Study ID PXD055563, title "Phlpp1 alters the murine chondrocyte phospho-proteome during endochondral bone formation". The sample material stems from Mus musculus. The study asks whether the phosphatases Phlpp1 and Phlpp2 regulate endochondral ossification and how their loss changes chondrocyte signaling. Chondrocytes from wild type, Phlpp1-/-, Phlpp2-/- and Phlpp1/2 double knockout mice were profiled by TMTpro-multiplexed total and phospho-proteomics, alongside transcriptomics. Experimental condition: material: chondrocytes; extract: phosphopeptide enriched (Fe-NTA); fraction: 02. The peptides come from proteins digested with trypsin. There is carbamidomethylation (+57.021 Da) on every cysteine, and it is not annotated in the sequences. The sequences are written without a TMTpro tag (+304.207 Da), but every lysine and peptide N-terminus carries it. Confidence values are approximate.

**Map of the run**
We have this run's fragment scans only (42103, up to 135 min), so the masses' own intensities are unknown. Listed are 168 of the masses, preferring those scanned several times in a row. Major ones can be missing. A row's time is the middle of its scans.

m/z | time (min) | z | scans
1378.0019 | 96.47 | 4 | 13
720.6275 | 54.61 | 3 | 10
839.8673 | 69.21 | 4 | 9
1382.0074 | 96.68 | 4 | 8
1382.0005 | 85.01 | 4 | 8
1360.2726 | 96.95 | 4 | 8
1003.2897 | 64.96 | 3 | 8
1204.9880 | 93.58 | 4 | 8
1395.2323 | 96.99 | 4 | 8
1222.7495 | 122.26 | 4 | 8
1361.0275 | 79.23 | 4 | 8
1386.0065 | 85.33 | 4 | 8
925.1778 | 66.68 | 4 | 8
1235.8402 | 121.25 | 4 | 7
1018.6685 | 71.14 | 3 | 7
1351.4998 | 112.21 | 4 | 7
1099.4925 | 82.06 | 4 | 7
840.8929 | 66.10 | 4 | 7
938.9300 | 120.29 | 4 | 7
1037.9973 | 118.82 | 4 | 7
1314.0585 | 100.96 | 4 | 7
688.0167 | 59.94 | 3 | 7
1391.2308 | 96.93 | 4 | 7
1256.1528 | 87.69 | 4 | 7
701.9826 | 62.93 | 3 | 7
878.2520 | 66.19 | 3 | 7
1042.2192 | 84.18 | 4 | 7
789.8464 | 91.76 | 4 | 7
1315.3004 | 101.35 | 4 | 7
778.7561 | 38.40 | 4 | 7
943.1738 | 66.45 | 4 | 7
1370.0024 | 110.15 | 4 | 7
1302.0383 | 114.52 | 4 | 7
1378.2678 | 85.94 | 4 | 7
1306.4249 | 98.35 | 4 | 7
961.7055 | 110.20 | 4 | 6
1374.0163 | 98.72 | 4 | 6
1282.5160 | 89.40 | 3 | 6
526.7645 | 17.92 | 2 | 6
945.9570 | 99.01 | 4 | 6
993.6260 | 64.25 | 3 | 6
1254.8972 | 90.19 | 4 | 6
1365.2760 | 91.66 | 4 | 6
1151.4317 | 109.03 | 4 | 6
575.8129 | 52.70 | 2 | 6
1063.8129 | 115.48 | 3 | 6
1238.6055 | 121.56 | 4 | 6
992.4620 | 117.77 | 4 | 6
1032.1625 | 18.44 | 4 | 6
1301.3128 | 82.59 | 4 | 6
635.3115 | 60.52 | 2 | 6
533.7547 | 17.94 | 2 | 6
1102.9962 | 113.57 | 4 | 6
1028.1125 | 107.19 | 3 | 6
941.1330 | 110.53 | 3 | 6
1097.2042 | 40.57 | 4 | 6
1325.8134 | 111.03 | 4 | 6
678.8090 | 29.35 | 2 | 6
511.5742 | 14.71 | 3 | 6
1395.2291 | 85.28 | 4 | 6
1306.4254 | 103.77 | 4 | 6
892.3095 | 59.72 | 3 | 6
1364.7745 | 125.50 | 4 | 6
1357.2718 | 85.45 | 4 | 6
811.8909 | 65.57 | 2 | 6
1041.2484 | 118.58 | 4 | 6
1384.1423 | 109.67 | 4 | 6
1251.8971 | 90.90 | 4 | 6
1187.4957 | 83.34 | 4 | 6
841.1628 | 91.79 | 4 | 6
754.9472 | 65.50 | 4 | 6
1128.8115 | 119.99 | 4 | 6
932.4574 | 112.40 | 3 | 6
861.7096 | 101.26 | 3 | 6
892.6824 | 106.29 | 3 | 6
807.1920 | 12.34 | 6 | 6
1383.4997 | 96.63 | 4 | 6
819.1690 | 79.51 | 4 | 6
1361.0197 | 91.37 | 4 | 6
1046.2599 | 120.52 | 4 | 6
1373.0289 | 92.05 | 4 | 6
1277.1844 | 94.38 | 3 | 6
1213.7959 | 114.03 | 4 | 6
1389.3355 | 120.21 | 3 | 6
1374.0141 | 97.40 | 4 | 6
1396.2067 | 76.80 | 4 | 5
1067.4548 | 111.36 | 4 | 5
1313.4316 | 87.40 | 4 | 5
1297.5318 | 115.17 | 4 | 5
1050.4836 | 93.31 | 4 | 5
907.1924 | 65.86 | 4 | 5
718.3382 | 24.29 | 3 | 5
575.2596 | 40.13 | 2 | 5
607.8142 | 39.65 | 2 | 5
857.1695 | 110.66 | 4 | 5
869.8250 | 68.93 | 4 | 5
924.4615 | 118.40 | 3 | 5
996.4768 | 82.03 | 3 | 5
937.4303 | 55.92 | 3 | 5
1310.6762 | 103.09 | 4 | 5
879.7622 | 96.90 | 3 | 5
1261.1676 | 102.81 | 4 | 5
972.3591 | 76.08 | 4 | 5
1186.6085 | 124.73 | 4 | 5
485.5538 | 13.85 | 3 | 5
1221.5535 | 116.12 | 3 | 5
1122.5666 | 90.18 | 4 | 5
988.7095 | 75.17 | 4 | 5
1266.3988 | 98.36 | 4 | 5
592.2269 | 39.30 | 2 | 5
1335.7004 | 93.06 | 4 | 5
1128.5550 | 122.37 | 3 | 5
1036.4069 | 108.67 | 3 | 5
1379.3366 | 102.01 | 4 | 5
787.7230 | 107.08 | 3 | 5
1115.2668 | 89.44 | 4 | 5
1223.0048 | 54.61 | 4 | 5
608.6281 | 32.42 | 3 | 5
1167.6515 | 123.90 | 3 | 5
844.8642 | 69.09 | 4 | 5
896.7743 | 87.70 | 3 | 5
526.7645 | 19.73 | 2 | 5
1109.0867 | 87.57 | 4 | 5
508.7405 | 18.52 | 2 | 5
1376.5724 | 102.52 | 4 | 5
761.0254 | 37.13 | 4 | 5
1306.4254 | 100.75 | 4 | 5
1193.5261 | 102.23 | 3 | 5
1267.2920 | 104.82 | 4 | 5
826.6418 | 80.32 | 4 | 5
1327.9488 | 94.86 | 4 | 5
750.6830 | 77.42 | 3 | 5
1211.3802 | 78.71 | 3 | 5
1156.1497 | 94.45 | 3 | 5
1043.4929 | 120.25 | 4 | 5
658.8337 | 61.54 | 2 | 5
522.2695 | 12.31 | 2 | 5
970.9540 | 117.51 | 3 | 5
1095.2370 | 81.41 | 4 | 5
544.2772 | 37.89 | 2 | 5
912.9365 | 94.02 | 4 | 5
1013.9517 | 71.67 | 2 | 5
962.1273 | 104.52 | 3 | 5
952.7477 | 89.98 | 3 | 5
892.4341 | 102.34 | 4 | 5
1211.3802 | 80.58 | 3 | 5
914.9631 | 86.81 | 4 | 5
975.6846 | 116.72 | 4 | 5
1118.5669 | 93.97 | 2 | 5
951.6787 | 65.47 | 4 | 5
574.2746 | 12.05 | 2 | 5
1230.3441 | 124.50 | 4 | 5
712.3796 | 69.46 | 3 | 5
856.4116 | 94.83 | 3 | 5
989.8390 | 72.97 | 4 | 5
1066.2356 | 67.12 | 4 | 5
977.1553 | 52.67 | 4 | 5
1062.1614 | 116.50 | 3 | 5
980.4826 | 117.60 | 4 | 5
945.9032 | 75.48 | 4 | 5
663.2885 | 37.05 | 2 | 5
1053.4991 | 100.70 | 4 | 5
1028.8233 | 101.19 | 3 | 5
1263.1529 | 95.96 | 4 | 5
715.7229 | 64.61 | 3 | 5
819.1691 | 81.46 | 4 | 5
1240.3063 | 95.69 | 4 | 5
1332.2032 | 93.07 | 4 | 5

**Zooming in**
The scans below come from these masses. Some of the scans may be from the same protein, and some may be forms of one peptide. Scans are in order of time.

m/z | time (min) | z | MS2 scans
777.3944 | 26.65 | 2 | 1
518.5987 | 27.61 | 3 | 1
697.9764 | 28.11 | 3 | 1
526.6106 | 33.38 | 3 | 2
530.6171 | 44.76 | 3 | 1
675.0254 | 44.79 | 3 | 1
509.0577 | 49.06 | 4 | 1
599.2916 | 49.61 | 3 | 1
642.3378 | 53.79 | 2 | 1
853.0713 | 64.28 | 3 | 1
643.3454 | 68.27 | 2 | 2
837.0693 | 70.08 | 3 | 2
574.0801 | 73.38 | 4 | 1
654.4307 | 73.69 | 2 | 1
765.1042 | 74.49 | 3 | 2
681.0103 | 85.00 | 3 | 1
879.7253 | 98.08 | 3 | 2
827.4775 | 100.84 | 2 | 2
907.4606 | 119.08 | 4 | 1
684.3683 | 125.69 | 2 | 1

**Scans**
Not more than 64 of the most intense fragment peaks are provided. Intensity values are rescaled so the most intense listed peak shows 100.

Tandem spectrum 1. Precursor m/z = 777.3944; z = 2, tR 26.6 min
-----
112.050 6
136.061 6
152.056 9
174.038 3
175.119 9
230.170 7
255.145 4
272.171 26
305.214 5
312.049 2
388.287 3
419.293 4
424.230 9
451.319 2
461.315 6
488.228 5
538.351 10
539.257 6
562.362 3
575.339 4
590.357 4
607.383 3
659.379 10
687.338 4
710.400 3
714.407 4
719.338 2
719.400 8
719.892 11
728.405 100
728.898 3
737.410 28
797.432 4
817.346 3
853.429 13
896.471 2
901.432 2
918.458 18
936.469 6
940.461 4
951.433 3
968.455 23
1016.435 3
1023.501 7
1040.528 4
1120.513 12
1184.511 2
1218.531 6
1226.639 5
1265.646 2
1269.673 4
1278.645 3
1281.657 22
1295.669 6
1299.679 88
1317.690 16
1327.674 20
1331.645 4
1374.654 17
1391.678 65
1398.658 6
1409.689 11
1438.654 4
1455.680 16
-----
Shortlist:
1. RES(ph)SGDSK 0.98
Source protein: Echinoderm microtubule-associated protein-like 1 (Eml1, Q05BC3)
What each peak is: y1 (451.319), y2 (538.351), y4 (710.400), y5 (797.432), b1 (461.315), b2 (590.357), b6 (1016.435), b3-H3PO4 (659.379), b6-H3PO4 (918.458), a2 (562.362), p-H3PO4++ (728.405), tag ion (305.214)

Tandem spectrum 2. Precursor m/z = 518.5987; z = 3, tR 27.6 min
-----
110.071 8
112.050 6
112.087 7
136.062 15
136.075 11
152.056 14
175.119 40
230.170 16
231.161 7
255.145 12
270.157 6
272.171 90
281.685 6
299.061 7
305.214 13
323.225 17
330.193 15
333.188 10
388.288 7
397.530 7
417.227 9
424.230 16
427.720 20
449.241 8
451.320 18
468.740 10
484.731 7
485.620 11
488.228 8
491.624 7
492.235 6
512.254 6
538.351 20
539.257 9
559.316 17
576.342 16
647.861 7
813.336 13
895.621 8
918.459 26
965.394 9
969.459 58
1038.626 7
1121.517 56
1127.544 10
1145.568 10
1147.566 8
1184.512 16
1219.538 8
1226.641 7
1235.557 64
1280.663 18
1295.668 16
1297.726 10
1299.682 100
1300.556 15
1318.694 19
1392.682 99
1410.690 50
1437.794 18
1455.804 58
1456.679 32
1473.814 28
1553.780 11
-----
Shortlist:
1. RES(ph)SGDSK 0.85
Source protein: Echinoderm microtubule-associated protein-like 1 (Eml1, Q05BC3)
What each peak is: y1 (451.320), y2 (538.351), b1++ (231.161), b3-H3PO4++ (330.193), b6-H3PO4 (918.459), p (1553.780), imm R-NH3 (112.087), tag ion (305.214)

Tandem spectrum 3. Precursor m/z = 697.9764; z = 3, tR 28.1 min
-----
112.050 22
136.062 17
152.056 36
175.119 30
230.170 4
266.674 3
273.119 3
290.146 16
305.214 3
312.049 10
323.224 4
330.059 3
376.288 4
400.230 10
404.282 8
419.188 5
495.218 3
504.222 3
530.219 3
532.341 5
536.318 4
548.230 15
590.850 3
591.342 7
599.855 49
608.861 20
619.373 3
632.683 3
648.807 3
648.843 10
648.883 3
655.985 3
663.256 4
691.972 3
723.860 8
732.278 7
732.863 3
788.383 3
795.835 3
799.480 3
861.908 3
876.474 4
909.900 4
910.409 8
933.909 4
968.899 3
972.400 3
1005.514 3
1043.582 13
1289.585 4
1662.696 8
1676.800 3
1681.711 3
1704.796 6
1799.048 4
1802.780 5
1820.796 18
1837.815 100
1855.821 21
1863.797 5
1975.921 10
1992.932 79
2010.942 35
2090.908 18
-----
Shortlist:
1. VQSQEETRS(ph)DEEDR 0.80
2. VQSQEET(ph)RSDEEDR 0.15
Source protein: Zinc finger CCCH domain-containing protein 18 (Zc3h18, Q0P678)
What each peak is, taking the likeliest candidate: y1 (175.119), y2 (290.146), y3 (419.188), y4 (548.230), y5 (663.256), b1 (404.282), b2 (532.341), b3 (619.373), b5 (876.474), b6 (1005.514), b12 (1802.780), y2-NH3 (273.119), y4-H2O (530.219), y6-H3PO4 (732.278), y8-H3PO4++ (495.218), y13-H3PO4++ (795.835), b10-H3PO4++ (723.860), b11-H3PO4++ (788.383), b12-H3PO4 (1704.796), b13-H3PO4++ (910.409), a1 (376.288), p-H2O+++ (691.972), tag ion (305.214)

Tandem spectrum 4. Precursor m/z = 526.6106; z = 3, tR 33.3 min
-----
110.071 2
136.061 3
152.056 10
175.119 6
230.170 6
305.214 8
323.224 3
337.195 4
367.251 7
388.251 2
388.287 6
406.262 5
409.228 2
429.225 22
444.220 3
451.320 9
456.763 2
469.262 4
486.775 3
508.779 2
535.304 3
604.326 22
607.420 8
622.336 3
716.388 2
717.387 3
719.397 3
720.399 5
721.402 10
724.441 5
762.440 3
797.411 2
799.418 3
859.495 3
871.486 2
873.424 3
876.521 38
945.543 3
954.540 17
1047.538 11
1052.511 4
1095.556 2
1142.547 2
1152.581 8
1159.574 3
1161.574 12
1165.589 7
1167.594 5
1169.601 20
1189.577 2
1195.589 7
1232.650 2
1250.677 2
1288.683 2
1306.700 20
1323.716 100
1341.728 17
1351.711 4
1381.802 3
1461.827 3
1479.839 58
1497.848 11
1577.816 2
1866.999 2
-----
Shortlist:
1. TES(ph)PGDRK 0.90
Source protein: SMC5-SMC6 complex localization factor protein 2 (Slf2, Q6P9P0)
What each peak is: y1 (451.320), y2 (607.420), y5 (876.521), b1 (406.262), b2 (535.304), y4-NH3 (762.440), y5-NH3 (859.495), y6-H3PO4 (945.543), b3-H3PO4 (604.326), b6-H3PO4 (873.424), p (1577.816), tag ion (305.214)

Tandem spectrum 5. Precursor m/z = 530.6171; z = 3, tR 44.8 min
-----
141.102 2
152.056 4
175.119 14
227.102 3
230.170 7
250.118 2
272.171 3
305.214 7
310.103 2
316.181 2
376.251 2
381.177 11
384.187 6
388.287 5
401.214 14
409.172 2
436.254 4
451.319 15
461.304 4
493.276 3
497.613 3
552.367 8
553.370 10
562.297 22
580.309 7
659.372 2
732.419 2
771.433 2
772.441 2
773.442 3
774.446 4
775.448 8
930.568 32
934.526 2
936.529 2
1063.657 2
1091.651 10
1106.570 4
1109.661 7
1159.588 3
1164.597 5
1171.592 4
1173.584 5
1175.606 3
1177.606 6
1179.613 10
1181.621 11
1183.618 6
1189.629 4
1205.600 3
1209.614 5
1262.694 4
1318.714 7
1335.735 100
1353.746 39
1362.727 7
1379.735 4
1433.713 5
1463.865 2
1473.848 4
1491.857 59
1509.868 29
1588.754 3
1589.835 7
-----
Shortlist:
1. MGS(ph)PKPER 0.98
Source protein: Zinc finger CCCH domain-containing protein 18 (Zc3h18, Q0P678)
What each peak is: y1 (175.119), y3 (401.214), y5 (930.568), b1 (436.254), b2 (493.276), b5 (1189.629), y3-NH3 (384.187), b3-H3PO4 (562.297), b5-H3PO4 (1091.651), b7-H3PO4++ (659.372), p (1589.835), tag ion (305.214)

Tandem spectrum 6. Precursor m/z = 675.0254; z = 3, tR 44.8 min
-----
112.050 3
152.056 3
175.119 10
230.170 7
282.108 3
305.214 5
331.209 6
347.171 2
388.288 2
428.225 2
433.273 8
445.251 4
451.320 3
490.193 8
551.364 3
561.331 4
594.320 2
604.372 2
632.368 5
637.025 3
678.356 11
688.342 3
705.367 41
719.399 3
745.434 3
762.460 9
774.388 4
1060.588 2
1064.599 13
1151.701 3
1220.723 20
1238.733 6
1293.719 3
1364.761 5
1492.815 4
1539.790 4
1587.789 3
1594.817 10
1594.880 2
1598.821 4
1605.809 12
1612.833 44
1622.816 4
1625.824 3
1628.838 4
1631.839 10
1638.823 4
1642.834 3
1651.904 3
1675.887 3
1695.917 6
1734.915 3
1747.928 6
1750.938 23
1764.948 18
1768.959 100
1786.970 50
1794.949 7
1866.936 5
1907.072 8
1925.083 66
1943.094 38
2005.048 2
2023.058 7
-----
Shortlist:
1. QQASKS(ph)PYNGVR 0.99
Source protein: Cyclin-L1 (Ccnl1, Q52KE7)
What each peak is: y1 (175.119), y3 (331.209), y4 (445.251), y6 (705.367), b1 (433.273), b2 (561.331), b3 (632.368), b4 (719.399), b5 (1151.701), y4-NH3 (428.225), y6-NH3 (688.342), y7-H3PO4 (774.388), y9-H3PO4 (1293.719), y10-H3PO4 (1364.761), y11-H3PO4 (1492.815), b6-H3PO4 (1220.723), b9-H3PO4 (1594.880), b10-H3PO4 (1651.904), a3 (604.372), p (2023.058), tag ion (305.214)

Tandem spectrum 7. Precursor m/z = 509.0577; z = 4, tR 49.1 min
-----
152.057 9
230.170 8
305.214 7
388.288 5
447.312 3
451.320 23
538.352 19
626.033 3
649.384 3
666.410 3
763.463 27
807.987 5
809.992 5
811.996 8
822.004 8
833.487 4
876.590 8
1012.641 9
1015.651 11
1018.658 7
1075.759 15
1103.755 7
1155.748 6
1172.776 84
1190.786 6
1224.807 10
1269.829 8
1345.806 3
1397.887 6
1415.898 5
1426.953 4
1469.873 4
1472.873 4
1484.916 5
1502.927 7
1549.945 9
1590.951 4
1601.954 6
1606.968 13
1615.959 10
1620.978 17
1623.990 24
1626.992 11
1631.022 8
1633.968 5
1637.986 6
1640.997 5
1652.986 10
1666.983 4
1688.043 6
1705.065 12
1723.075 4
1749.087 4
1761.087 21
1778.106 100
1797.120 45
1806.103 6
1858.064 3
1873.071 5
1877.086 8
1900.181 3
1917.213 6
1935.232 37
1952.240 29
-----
Shortlist:
1. KRPLS(ph)PQSK 0.99
Source protein: Zinc finger CCCH domain-containing protein 18 (Zc3h18, Q0P678)
What each peak is: y1 (451.320), y2 (538.352), y3 (666.410), y4 (763.463), b2++ (447.312), b4 (1103.755), y3-NH3 (649.384), b2-NH3 (876.590), b5-H3PO4 (1172.776), b6-H3PO4 (1269.829), b7-H3PO4 (1397.887), b8-H3PO4 (1484.916), a4 (1075.759), tag ion (305.214)

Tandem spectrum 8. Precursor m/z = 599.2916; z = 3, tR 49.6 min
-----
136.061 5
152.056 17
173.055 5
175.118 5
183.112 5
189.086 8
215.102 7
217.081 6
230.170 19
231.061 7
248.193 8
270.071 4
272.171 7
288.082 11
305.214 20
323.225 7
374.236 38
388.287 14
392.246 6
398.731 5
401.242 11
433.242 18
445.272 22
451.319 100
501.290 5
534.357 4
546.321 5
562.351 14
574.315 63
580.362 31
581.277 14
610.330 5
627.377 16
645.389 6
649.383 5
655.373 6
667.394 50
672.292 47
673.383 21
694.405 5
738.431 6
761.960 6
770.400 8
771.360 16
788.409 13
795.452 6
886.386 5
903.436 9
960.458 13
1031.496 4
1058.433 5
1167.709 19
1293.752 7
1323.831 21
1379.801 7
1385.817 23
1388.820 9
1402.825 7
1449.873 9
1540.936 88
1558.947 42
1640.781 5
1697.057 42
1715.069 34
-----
Shortlist:
1. S(ph)AEVDDGASEK 0.99
Source protein: HEAT repeat-containing protein 5A (Heatr5a, Q5PRF0)
What each peak is: y1 (451.319), y2 (580.362), y3 (667.394), y4 (738.431), y5 (795.452), b3 (672.292), b4 (771.360), b5 (886.386), b7 (1058.433), y2-H2O (562.351), y3-H2O (649.383), b2-H3PO4 (445.272), b3-H3PO4 (574.315), b4-H3PO4 (673.383), b5-H3PO4 (788.409), b6-H3PO4 (903.436), b7-H3PO4 (960.458), b8-H3PO4 (1031.496), internal DG (173.055), internal SE-CO (189.086), internal VD (215.102), internal SE (217.081), internal DD (231.061), internal DDG (288.082), tag ion (305.214)

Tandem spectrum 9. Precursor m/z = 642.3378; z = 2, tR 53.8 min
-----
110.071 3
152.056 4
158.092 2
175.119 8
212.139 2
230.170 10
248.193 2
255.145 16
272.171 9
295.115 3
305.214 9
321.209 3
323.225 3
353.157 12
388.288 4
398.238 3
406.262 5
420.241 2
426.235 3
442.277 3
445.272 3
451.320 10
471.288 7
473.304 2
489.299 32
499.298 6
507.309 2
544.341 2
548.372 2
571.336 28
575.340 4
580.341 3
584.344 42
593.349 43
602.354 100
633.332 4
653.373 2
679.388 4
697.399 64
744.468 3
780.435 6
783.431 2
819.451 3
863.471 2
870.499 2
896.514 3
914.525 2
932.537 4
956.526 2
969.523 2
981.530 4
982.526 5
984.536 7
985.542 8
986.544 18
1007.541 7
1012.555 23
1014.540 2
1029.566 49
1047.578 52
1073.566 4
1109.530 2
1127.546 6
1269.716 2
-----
Shortlist:
1. TT(ph)PTGGLPR 0.95
Source protein: Zinc finger protein Pegasus (Ikzf5, Q8BU00)
What each peak is: y1 (175.119), y2 (272.171), y4 (442.277), y5 (499.298), y7 (697.399), b1 (406.262), y1-NH3 (158.092), y2-NH3 (255.145), y7-H2O (679.388), y8-H3PO4 (780.435), b2-H3PO4 (489.299), b7-H3PO4 (914.525), p-H3PO4++ (593.349), p-H2O++ (633.332), internal PTGGL (426.235), tag ion (305.214)

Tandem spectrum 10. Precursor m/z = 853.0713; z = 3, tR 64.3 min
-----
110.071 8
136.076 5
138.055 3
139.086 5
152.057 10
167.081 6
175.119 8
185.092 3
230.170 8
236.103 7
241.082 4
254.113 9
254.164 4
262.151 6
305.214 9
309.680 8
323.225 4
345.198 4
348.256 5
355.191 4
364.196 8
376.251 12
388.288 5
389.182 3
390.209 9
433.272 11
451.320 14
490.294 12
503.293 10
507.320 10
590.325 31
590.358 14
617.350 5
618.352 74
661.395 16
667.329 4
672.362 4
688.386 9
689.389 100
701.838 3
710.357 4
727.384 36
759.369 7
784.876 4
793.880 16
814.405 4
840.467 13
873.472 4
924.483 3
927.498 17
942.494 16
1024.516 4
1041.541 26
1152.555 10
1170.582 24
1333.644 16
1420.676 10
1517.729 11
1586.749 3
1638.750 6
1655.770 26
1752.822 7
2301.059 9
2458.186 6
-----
Shortlist:
1. AGGQAPSS(ph)PSYENSLHSLQSR 0.99
Source protein: Isoform ALF1A of Transcription factor 12 (Tcf12, Q61286-2) (or a close relative)
What each peak is: y1 (175.119), y2 (262.151), y3 (390.209), y4 (503.293), y5 (590.325), y6 (727.384), y6++ (364.196), y7 (840.467), y8 (927.498), y9 (1041.541), y10 (1170.582), y11 (1333.644), y11++ (667.329), y12 (1420.676), y13 (1517.729), y13++ (759.369), b1 (376.251), b2 (433.272), b3 (490.294), b4 (618.352), b5 (689.389), b7 (873.472), y6-NH3 (710.357), y6-H2O++ (355.191), y9-NH3 (1024.516), y12-H2O++ (701.838), y14-H3PO4 (1586.749), y14-H3PO4++ (793.880), b5-NH3 (672.362), b8-H3PO4 (942.494), a1 (348.256), a4 (590.358), a5 (661.395), internal PS-H2O (167.081), internal PS (185.092), imm H (110.071), imm Y (136.076), tag ion (305.214)

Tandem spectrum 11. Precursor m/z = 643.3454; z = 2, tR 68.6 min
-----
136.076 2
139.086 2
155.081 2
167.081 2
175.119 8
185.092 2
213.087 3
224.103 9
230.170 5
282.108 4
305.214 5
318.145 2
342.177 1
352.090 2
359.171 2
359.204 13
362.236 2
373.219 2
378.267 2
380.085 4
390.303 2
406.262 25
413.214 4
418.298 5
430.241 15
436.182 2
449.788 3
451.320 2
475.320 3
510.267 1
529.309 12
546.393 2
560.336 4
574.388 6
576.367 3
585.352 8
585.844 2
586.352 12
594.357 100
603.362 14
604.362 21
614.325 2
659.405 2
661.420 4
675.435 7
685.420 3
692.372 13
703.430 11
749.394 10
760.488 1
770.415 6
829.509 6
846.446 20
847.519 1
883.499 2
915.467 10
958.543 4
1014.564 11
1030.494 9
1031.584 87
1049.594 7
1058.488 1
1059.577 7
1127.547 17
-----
Shortlist:
1. LGVSVS(ph)PSR 0.99
Source protein: Zinc finger CCCH domain-containing protein 18 (Zc3h18, Q0P678)
What each peak is: y1 (175.119), y3 (359.204), b1 (418.298), b2 (475.320), b3 (574.388), b4 (661.420), b5 (760.488), y3-NH3 (342.177), y6-H3PO4 (614.325), y8-H3PO4 (770.415), b6-H3PO4 (829.509), a1 (390.303), a3 (546.393), p-H3PO4++ (594.357), internal S(ph)PS (352.090), tag ion (305.214)

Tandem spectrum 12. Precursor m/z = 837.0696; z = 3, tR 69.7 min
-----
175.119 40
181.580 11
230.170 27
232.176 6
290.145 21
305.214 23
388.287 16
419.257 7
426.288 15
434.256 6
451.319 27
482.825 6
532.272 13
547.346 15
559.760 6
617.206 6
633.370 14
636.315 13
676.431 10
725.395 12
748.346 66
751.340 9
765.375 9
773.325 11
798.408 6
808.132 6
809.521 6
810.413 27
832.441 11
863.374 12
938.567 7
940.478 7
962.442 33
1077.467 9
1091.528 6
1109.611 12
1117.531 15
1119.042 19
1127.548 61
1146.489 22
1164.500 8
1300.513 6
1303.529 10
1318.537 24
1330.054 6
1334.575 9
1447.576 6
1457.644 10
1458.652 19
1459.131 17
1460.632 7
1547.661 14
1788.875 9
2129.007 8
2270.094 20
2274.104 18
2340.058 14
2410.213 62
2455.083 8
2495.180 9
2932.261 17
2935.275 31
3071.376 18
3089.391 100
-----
Shortlist:
1. NKLEGDS(ph)DVDSELEDR 0.99
Source protein: Unconventional myosin-XVIIIa (Myo18a, A0A4Y5WWJ7)
What each peak is: y1 (175.119), y2 (290.145), y4 (532.272), y6 (748.346), y7 (863.374), y8 (962.442), y9 (1077.467), b1 (419.257), b3++ (482.825), b4++ (547.346), b6++ (633.370), y10-H3PO4 (1146.489), y12-H3PO4 (1318.537), y13-H3PO4 (1447.576), b8-H3PO4++ (725.395), b8-H2O++ (765.375), b10-H3PO4++ (832.441), b12-H3PO4++ (940.478), tag ion (305.214)

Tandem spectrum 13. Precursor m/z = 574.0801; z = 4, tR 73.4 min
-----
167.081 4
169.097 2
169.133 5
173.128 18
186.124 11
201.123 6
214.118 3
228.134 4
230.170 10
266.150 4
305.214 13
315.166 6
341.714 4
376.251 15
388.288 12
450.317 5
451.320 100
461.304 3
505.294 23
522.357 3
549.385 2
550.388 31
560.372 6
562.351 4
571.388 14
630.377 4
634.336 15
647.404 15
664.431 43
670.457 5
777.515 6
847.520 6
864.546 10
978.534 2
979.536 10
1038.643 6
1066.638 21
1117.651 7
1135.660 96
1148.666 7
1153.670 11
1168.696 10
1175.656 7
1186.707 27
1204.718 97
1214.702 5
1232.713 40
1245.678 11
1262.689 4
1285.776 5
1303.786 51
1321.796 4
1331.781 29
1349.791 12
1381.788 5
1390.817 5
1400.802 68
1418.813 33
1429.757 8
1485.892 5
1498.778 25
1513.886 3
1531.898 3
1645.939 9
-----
Shortlist:
1. AEEKS(ph)PVSINVK 0.95
Source protein: Cyclin-L1 (Ccnl1, Q52KE7)
What each peak is: y1 (451.320), y2 (550.388), y3 (664.431), y4 (777.515), y5 (864.546), b1 (376.251), b2 (505.294), b3 (634.336), b4 (1066.638), b7 (1429.757), y3-NH3 (647.404), y5-NH3 (847.520), b5-H3PO4 (1135.660), b6-H3PO4 (1232.713), b7-H3PO4 (1331.781), b8-H3PO4 (1418.813), b8-H2O (1498.778), b9-H3PO4 (1531.898), b10-H3PO4 (1645.939), a4 (1038.643), internal SI-CO (173.128), internal NV-CO (186.124), internal SI (201.123), internal NV (214.118), internal IN (228.134), internal SIN (315.166), internal EK (562.351), tag ion (305.214)

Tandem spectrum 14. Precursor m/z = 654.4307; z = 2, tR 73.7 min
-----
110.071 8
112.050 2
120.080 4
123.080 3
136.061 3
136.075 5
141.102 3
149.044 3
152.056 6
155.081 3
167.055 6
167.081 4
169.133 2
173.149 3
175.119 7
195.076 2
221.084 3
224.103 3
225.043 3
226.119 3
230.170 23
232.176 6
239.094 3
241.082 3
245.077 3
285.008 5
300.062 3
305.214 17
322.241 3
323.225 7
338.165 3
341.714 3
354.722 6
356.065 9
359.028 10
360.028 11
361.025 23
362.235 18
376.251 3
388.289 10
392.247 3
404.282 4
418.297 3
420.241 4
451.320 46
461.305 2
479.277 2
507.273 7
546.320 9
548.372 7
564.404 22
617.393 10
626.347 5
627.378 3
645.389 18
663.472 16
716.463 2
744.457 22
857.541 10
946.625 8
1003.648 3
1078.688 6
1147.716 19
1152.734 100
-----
Shortlist:
1. GPSVVLK 0.98
Source protein: Collagen alpha-3(VI) chain (Col6a3, E9PWQ3)
What each peak is: y1 (451.320), y2 (564.404), y3 (663.472), y6 (946.625), b1 (362.235), b3 (546.320), b4 (645.389), b5 (744.457), b6 (857.541), b4-H2O (627.378), a4 (617.393), a5 (716.463), tag ion (305.214)

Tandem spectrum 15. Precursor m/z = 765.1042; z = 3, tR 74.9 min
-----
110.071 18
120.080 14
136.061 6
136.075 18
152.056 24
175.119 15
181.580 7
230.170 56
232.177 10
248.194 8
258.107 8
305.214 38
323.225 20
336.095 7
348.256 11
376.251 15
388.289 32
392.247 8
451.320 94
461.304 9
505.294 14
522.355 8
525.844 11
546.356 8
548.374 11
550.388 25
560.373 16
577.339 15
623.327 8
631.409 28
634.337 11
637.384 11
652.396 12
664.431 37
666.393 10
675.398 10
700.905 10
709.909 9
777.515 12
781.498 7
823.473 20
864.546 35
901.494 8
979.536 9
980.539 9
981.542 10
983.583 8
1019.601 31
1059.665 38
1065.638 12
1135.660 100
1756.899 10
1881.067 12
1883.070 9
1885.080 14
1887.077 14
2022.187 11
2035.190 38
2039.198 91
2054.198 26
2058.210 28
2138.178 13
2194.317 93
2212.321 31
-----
Same neutral mass as scan 13, in a different charge state. The peaks in common include scan 13's b1, b2, b3, y1, y2, y3, y4 and y5.
Shortlist:
1. AEEKS(ph)PVSINVK 0.85
2. AEEKSPVS(ph)INVK 0.10
Source protein: Cyclin-L1 (Ccnl1, Q52KE7)
What each peak is, taking the likeliest candidate: y1 (451.320), y2 (550.388), y3 (664.431), y4 (777.515), y5 (864.546), b1 (376.251), b2 (505.294), b3 (634.337), y9-H3PO4++ (781.498), b5-H3PO4 (1135.660), b7-H3PO4++ (666.393), b8-H3PO4++ (709.909), b10-H3PO4++ (823.473), a1 (348.256), tag ion (305.214)

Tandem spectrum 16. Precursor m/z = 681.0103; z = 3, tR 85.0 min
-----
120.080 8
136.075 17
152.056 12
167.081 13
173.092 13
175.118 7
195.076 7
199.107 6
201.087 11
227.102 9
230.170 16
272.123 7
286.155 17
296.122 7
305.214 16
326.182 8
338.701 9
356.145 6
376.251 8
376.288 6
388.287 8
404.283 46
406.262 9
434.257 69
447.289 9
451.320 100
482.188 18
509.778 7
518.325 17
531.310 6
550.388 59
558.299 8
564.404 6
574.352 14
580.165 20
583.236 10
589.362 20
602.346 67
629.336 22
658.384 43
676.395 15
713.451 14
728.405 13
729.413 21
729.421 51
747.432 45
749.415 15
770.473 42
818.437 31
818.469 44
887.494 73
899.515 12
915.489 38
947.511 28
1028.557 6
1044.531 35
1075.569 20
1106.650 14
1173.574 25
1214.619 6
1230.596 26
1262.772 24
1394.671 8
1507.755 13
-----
Shortlist:
1. EPAFS(ph)PEEGYVK 0.99
Source protein: Echinoderm microtubule-associated protein-like 1 (Eml1, Q05BC3)
What each peak is: y1 (451.320), y2 (550.388), y3 (713.451), y4 (770.473), y5 (899.515), y6 (1028.557), b1 (434.257), b2 (531.310), b3 (602.346), b4 (749.415), b5-H3PO4 (818.437), b6-H3PO4 (915.489), b7-H3PO4 (1044.531), b8-H3PO4 (1173.574), b9-H3PO4 (1230.596), a1 (406.262), a3 (574.352), internal PE-CO (199.107), internal PE (227.102), internal PEE (356.145), imm F (120.080), imm Y (136.075), tag ion (305.214)

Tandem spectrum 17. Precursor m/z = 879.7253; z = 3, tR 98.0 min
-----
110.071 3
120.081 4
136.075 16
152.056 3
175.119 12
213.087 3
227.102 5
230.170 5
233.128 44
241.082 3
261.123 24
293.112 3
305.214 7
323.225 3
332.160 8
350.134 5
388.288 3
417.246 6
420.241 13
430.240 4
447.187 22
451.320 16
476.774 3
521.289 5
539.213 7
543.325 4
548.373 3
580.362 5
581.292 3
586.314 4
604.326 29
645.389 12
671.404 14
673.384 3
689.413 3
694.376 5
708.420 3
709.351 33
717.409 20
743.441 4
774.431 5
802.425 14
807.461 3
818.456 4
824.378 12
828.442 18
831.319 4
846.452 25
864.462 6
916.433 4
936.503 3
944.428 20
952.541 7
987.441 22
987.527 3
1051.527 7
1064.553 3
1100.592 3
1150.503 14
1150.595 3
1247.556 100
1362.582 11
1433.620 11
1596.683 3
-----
Shortlist:
1. DTT(ph)LEPYADPYYDYEIER 0.98
Source protein: Zinc finger CCCH domain-containing protein 18 (Zc3h18, Q0P678)
What each peak is: y1 (175.119), y3 (417.246), y5 (709.351), y6 (824.378), y7 (987.441), y8 (1150.503), y9 (1247.556), y10 (1362.582), y11 (1433.620), y12 (1596.683), b1 (420.241), b2 (521.289), b5 (944.428), b3-H3PO4 (604.326), b4-H3PO4 (717.409), b5-H3PO4 (846.452), a5 (916.433), internal DP (213.087), internal EP (227.102), internal PY-CO (233.128), internal PY (261.123), internal YE (293.112), internal PYA (332.160), internal YAD (350.134), internal PYAD (447.187), internal DPYY (539.213), internal PYYDYE (831.319), imm Y (136.075), tag ion (305.214)

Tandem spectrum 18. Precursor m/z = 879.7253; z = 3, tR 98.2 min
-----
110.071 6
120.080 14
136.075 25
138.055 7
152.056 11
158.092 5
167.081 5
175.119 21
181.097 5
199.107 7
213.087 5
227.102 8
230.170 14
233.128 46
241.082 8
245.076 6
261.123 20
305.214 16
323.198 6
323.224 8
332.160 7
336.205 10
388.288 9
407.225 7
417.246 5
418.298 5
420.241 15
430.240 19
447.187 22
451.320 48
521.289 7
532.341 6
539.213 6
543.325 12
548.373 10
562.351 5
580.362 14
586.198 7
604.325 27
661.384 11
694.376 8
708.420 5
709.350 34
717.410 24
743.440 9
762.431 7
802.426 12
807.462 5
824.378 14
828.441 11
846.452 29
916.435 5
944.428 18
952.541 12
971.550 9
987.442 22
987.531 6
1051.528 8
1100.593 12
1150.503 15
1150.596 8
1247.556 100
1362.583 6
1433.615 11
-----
Same precursor as scan 17 and at about the same time. Shared peaks include that scan's y3, y5, y6, y7, y8, y9, y10 and y11.
Shortlist:
1. DTT(ph)LEPYADPYYDYEIER 0.95
Source protein: Zinc finger CCCH domain-containing protein 18 (Zc3h18, Q0P678)
What each peak is: y1 (175.119), y3 (417.246), y5 (709.350), y6 (824.378), y7 (987.442), y8 (1150.503), y9 (1247.556), y10 (1362.583), y11 (1433.615), b1 (420.241), b2 (521.289), b5 (944.428), y1-NH3 (158.092), b3-H3PO4 (604.325), b4-H3PO4 (717.410), b5-H3PO4 (846.452), a5 (916.435), internal EP-CO (199.107), internal DP (213.087), internal EP (227.102), internal PY-CO (233.128), internal PY (261.123), internal PYA (332.160), internal PYAD (447.187), internal DPYY (539.213), imm Y (136.075), tag ion (305.214)

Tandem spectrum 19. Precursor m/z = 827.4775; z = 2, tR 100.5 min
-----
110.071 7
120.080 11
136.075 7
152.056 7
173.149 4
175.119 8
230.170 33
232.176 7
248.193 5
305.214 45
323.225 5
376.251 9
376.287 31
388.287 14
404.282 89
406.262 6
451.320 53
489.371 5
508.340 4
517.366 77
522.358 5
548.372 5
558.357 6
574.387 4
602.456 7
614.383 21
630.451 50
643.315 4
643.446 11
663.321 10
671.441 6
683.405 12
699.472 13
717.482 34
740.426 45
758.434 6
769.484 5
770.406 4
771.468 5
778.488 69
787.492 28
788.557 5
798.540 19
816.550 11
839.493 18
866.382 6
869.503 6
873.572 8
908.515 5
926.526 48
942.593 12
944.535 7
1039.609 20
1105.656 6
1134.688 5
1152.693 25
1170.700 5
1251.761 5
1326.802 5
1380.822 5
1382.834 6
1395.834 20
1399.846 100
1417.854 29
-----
Shortlist:
1. VLISVGS(ph)YK 0.99
Source protein: Guanine nucleotide exchange protein SMCR8 (Smcr8, Q3UMB5)
What each peak is: y1 (451.320), y2 (614.383), b1 (404.282), b2 (517.366), b3 (630.451), b4 (717.482), b5 (816.550), b6 (873.572), y3-H3PO4 (683.405), y4-H3PO4 (740.426), y5-H3PO4 (839.493), y6-H3PO4 (926.526), y7-H3PO4 (1039.609), y8-H3PO4 (1152.693), b4-H2O (699.472), b5-H2O (798.540), b7-H3PO4 (942.593), b8-H3PO4 (1105.656), a1 (376.287), a2 (489.371), a3 (602.456), a5 (788.557), p-H3PO4++ (778.488), imm Y (136.075), tag ion (305.214)

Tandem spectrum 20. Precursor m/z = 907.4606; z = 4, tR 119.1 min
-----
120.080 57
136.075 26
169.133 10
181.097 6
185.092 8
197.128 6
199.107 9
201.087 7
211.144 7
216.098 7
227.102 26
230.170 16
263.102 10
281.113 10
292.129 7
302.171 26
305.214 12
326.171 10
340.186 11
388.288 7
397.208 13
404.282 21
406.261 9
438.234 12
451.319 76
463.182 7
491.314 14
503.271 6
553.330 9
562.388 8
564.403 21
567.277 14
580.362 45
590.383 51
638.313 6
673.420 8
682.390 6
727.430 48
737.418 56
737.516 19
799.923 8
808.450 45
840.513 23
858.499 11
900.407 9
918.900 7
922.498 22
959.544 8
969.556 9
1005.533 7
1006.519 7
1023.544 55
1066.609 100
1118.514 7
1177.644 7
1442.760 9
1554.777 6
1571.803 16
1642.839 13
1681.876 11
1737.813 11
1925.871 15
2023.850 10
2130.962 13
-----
Shortlist:
1. VSVM(ox)ANTPSGPVEAFDFAEYQPELFEK 0.99
Source protein: Collagen alpha-3(VI) chain (Col6a3, E9PWQ3)
What each peak is: y1 (451.319), y2 (580.362), y3 (727.430), y4 (840.513), y5 (969.556), y6 (1066.609), b1 (404.282), b2 (491.314), b3 (590.383), b4 (737.418), b5 (808.450), b6 (922.498), b7 (1023.544), y7-NH3 (1177.644), b4-CH4SO (673.420), b6-CH4SO (858.499), b7-CH4SO (959.544), b7-H2O (1005.533), b7-NH3 (1006.519), b12-H2O (1442.760), b13-H2O (1571.803), b14-H2O (1642.839), a3 (562.388), internal PV-CO (169.133), internal TP-H2O (181.097), internal PS (185.092), internal PV (197.128), internal TP (199.107), internal EA (201.087), internal NT (216.098), internal PE (227.102), internal FD (263.102), internal YQ (292.129), internal PVE (326.171), internal PEL (340.186), internal PVEA (397.208), internal PSGPV (438.234), internal EAFD (463.182), internal PSGPVE (567.277), imm F (120.080), imm Y (136.075), tag ion (305.214)

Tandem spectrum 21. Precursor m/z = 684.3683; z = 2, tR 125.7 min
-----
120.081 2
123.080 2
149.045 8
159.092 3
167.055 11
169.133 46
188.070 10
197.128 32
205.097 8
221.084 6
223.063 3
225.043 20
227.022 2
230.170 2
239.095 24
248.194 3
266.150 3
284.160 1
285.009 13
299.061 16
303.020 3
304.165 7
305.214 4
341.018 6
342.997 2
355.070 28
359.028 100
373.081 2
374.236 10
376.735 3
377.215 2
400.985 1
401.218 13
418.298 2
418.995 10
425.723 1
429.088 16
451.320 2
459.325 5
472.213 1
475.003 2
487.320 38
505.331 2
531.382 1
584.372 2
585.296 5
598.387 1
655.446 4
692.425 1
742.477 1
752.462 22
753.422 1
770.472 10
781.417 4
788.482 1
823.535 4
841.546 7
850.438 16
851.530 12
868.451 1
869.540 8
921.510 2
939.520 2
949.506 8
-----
Shortlist:
1. S(ph)LPVSVPVW 0.99
Source protein: Proline-rich AKT1 substrate 1 (Akt1s1, Q9D1F4)
What each peak is: y1 (205.097), y2 (304.165), y3 (401.218), b1 (472.213), b2 (585.296), b4 (781.417), b5 (868.451), b2-H3PO4 (487.320), b3-H3PO4 (584.372), b5-H3PO4 (770.472), b5-H2O (850.438), b6-H3PO4 (869.540), b6-H2O (949.506), a4 (753.422), internal PVS-H2O (266.150), internal PVS (284.160), imm W (159.092), tag ion (305.214)

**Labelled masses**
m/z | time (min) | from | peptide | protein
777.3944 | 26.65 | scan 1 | RES(ph)SGDSK | Eml1
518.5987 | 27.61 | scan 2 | RES(ph)SGDSK | Eml1
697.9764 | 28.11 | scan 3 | VQSQEETRS(ph)DEEDR (site uncertain) | Zc3h18
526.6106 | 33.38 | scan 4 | TES(ph)PGDRK | Slf2
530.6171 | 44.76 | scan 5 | MGS(ph)PKPER | Zc3h18
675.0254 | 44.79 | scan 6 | QQASKS(ph)PYNGVR | Ccnl1
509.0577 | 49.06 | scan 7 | KRPLS(ph)PQSK | Zc3h18
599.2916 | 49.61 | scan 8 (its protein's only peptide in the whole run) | S(ph)AEVDDGASEK | Heatr5a (rests on one peptide)
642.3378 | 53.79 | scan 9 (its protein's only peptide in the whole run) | TT(ph)PTGGLPR | Ikzf5 (rests on one peptide)
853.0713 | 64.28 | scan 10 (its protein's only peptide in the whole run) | AGGQAPSS(ph)PSYENSLHSLQSR | Tcf12 (or a close relative) (rests on one peptide)
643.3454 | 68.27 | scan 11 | LGVSVS(ph)PSR | Zc3h18
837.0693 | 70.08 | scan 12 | NKLEGDS(ph)DVDSELEDR | Myo18a
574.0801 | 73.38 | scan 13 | AEEKS(ph)PVSINVK | Ccnl1
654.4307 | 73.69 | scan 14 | GPSVVLK | Col6a3
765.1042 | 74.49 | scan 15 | AEEKS(ph)PVSINVK (site uncertain) | Ccnl1
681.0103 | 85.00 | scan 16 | EPAFS(ph)PEEGYVK | Eml1
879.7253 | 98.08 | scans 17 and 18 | DTT(ph)LEPYADPYYDYEIER | Zc3h18
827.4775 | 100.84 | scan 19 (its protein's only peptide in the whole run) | VLISVGS(ph)YK | Smcr8 (rests on one peptide)
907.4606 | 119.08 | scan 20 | VSVM(ox)ANTPSGPVEAFDFAEYQPELFEK | Col6a3
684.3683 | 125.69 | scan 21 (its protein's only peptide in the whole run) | S(ph)LPVSVPVW | Akt1s1 (rests on one peptide)

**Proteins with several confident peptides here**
- Scans 1, 2 and 16: 2 peptides of Echinoderm microtubule-associated protein-like 1 (Eml1, Q05BC3). These scans cover residues 144-151 and 176-187 of its 814 residues.
- Scans 3, 5, 7, 11, 17 and 18: 5 peptides of Zinc finger CCCH domain-containing protein 18 (Zc3h18, Q0P678). These scans cover residues 56-69, 357-374, 525-533, 861-868 and 884-892 of its 948 residues.
- Scans 6, 13 and 15: 2 peptides of Cyclin-L1 (Ccnl1, Q52KE7). These scans cover residues 354-365 and 375-386 of its 532 residues.
- Scans 14 and 20: 2 peptides of Collagen alpha-3(VI) chain (Col6a3, E9PWQ3). These scans cover residues 1147-1153 and 1884-1910 of its 3284 residues.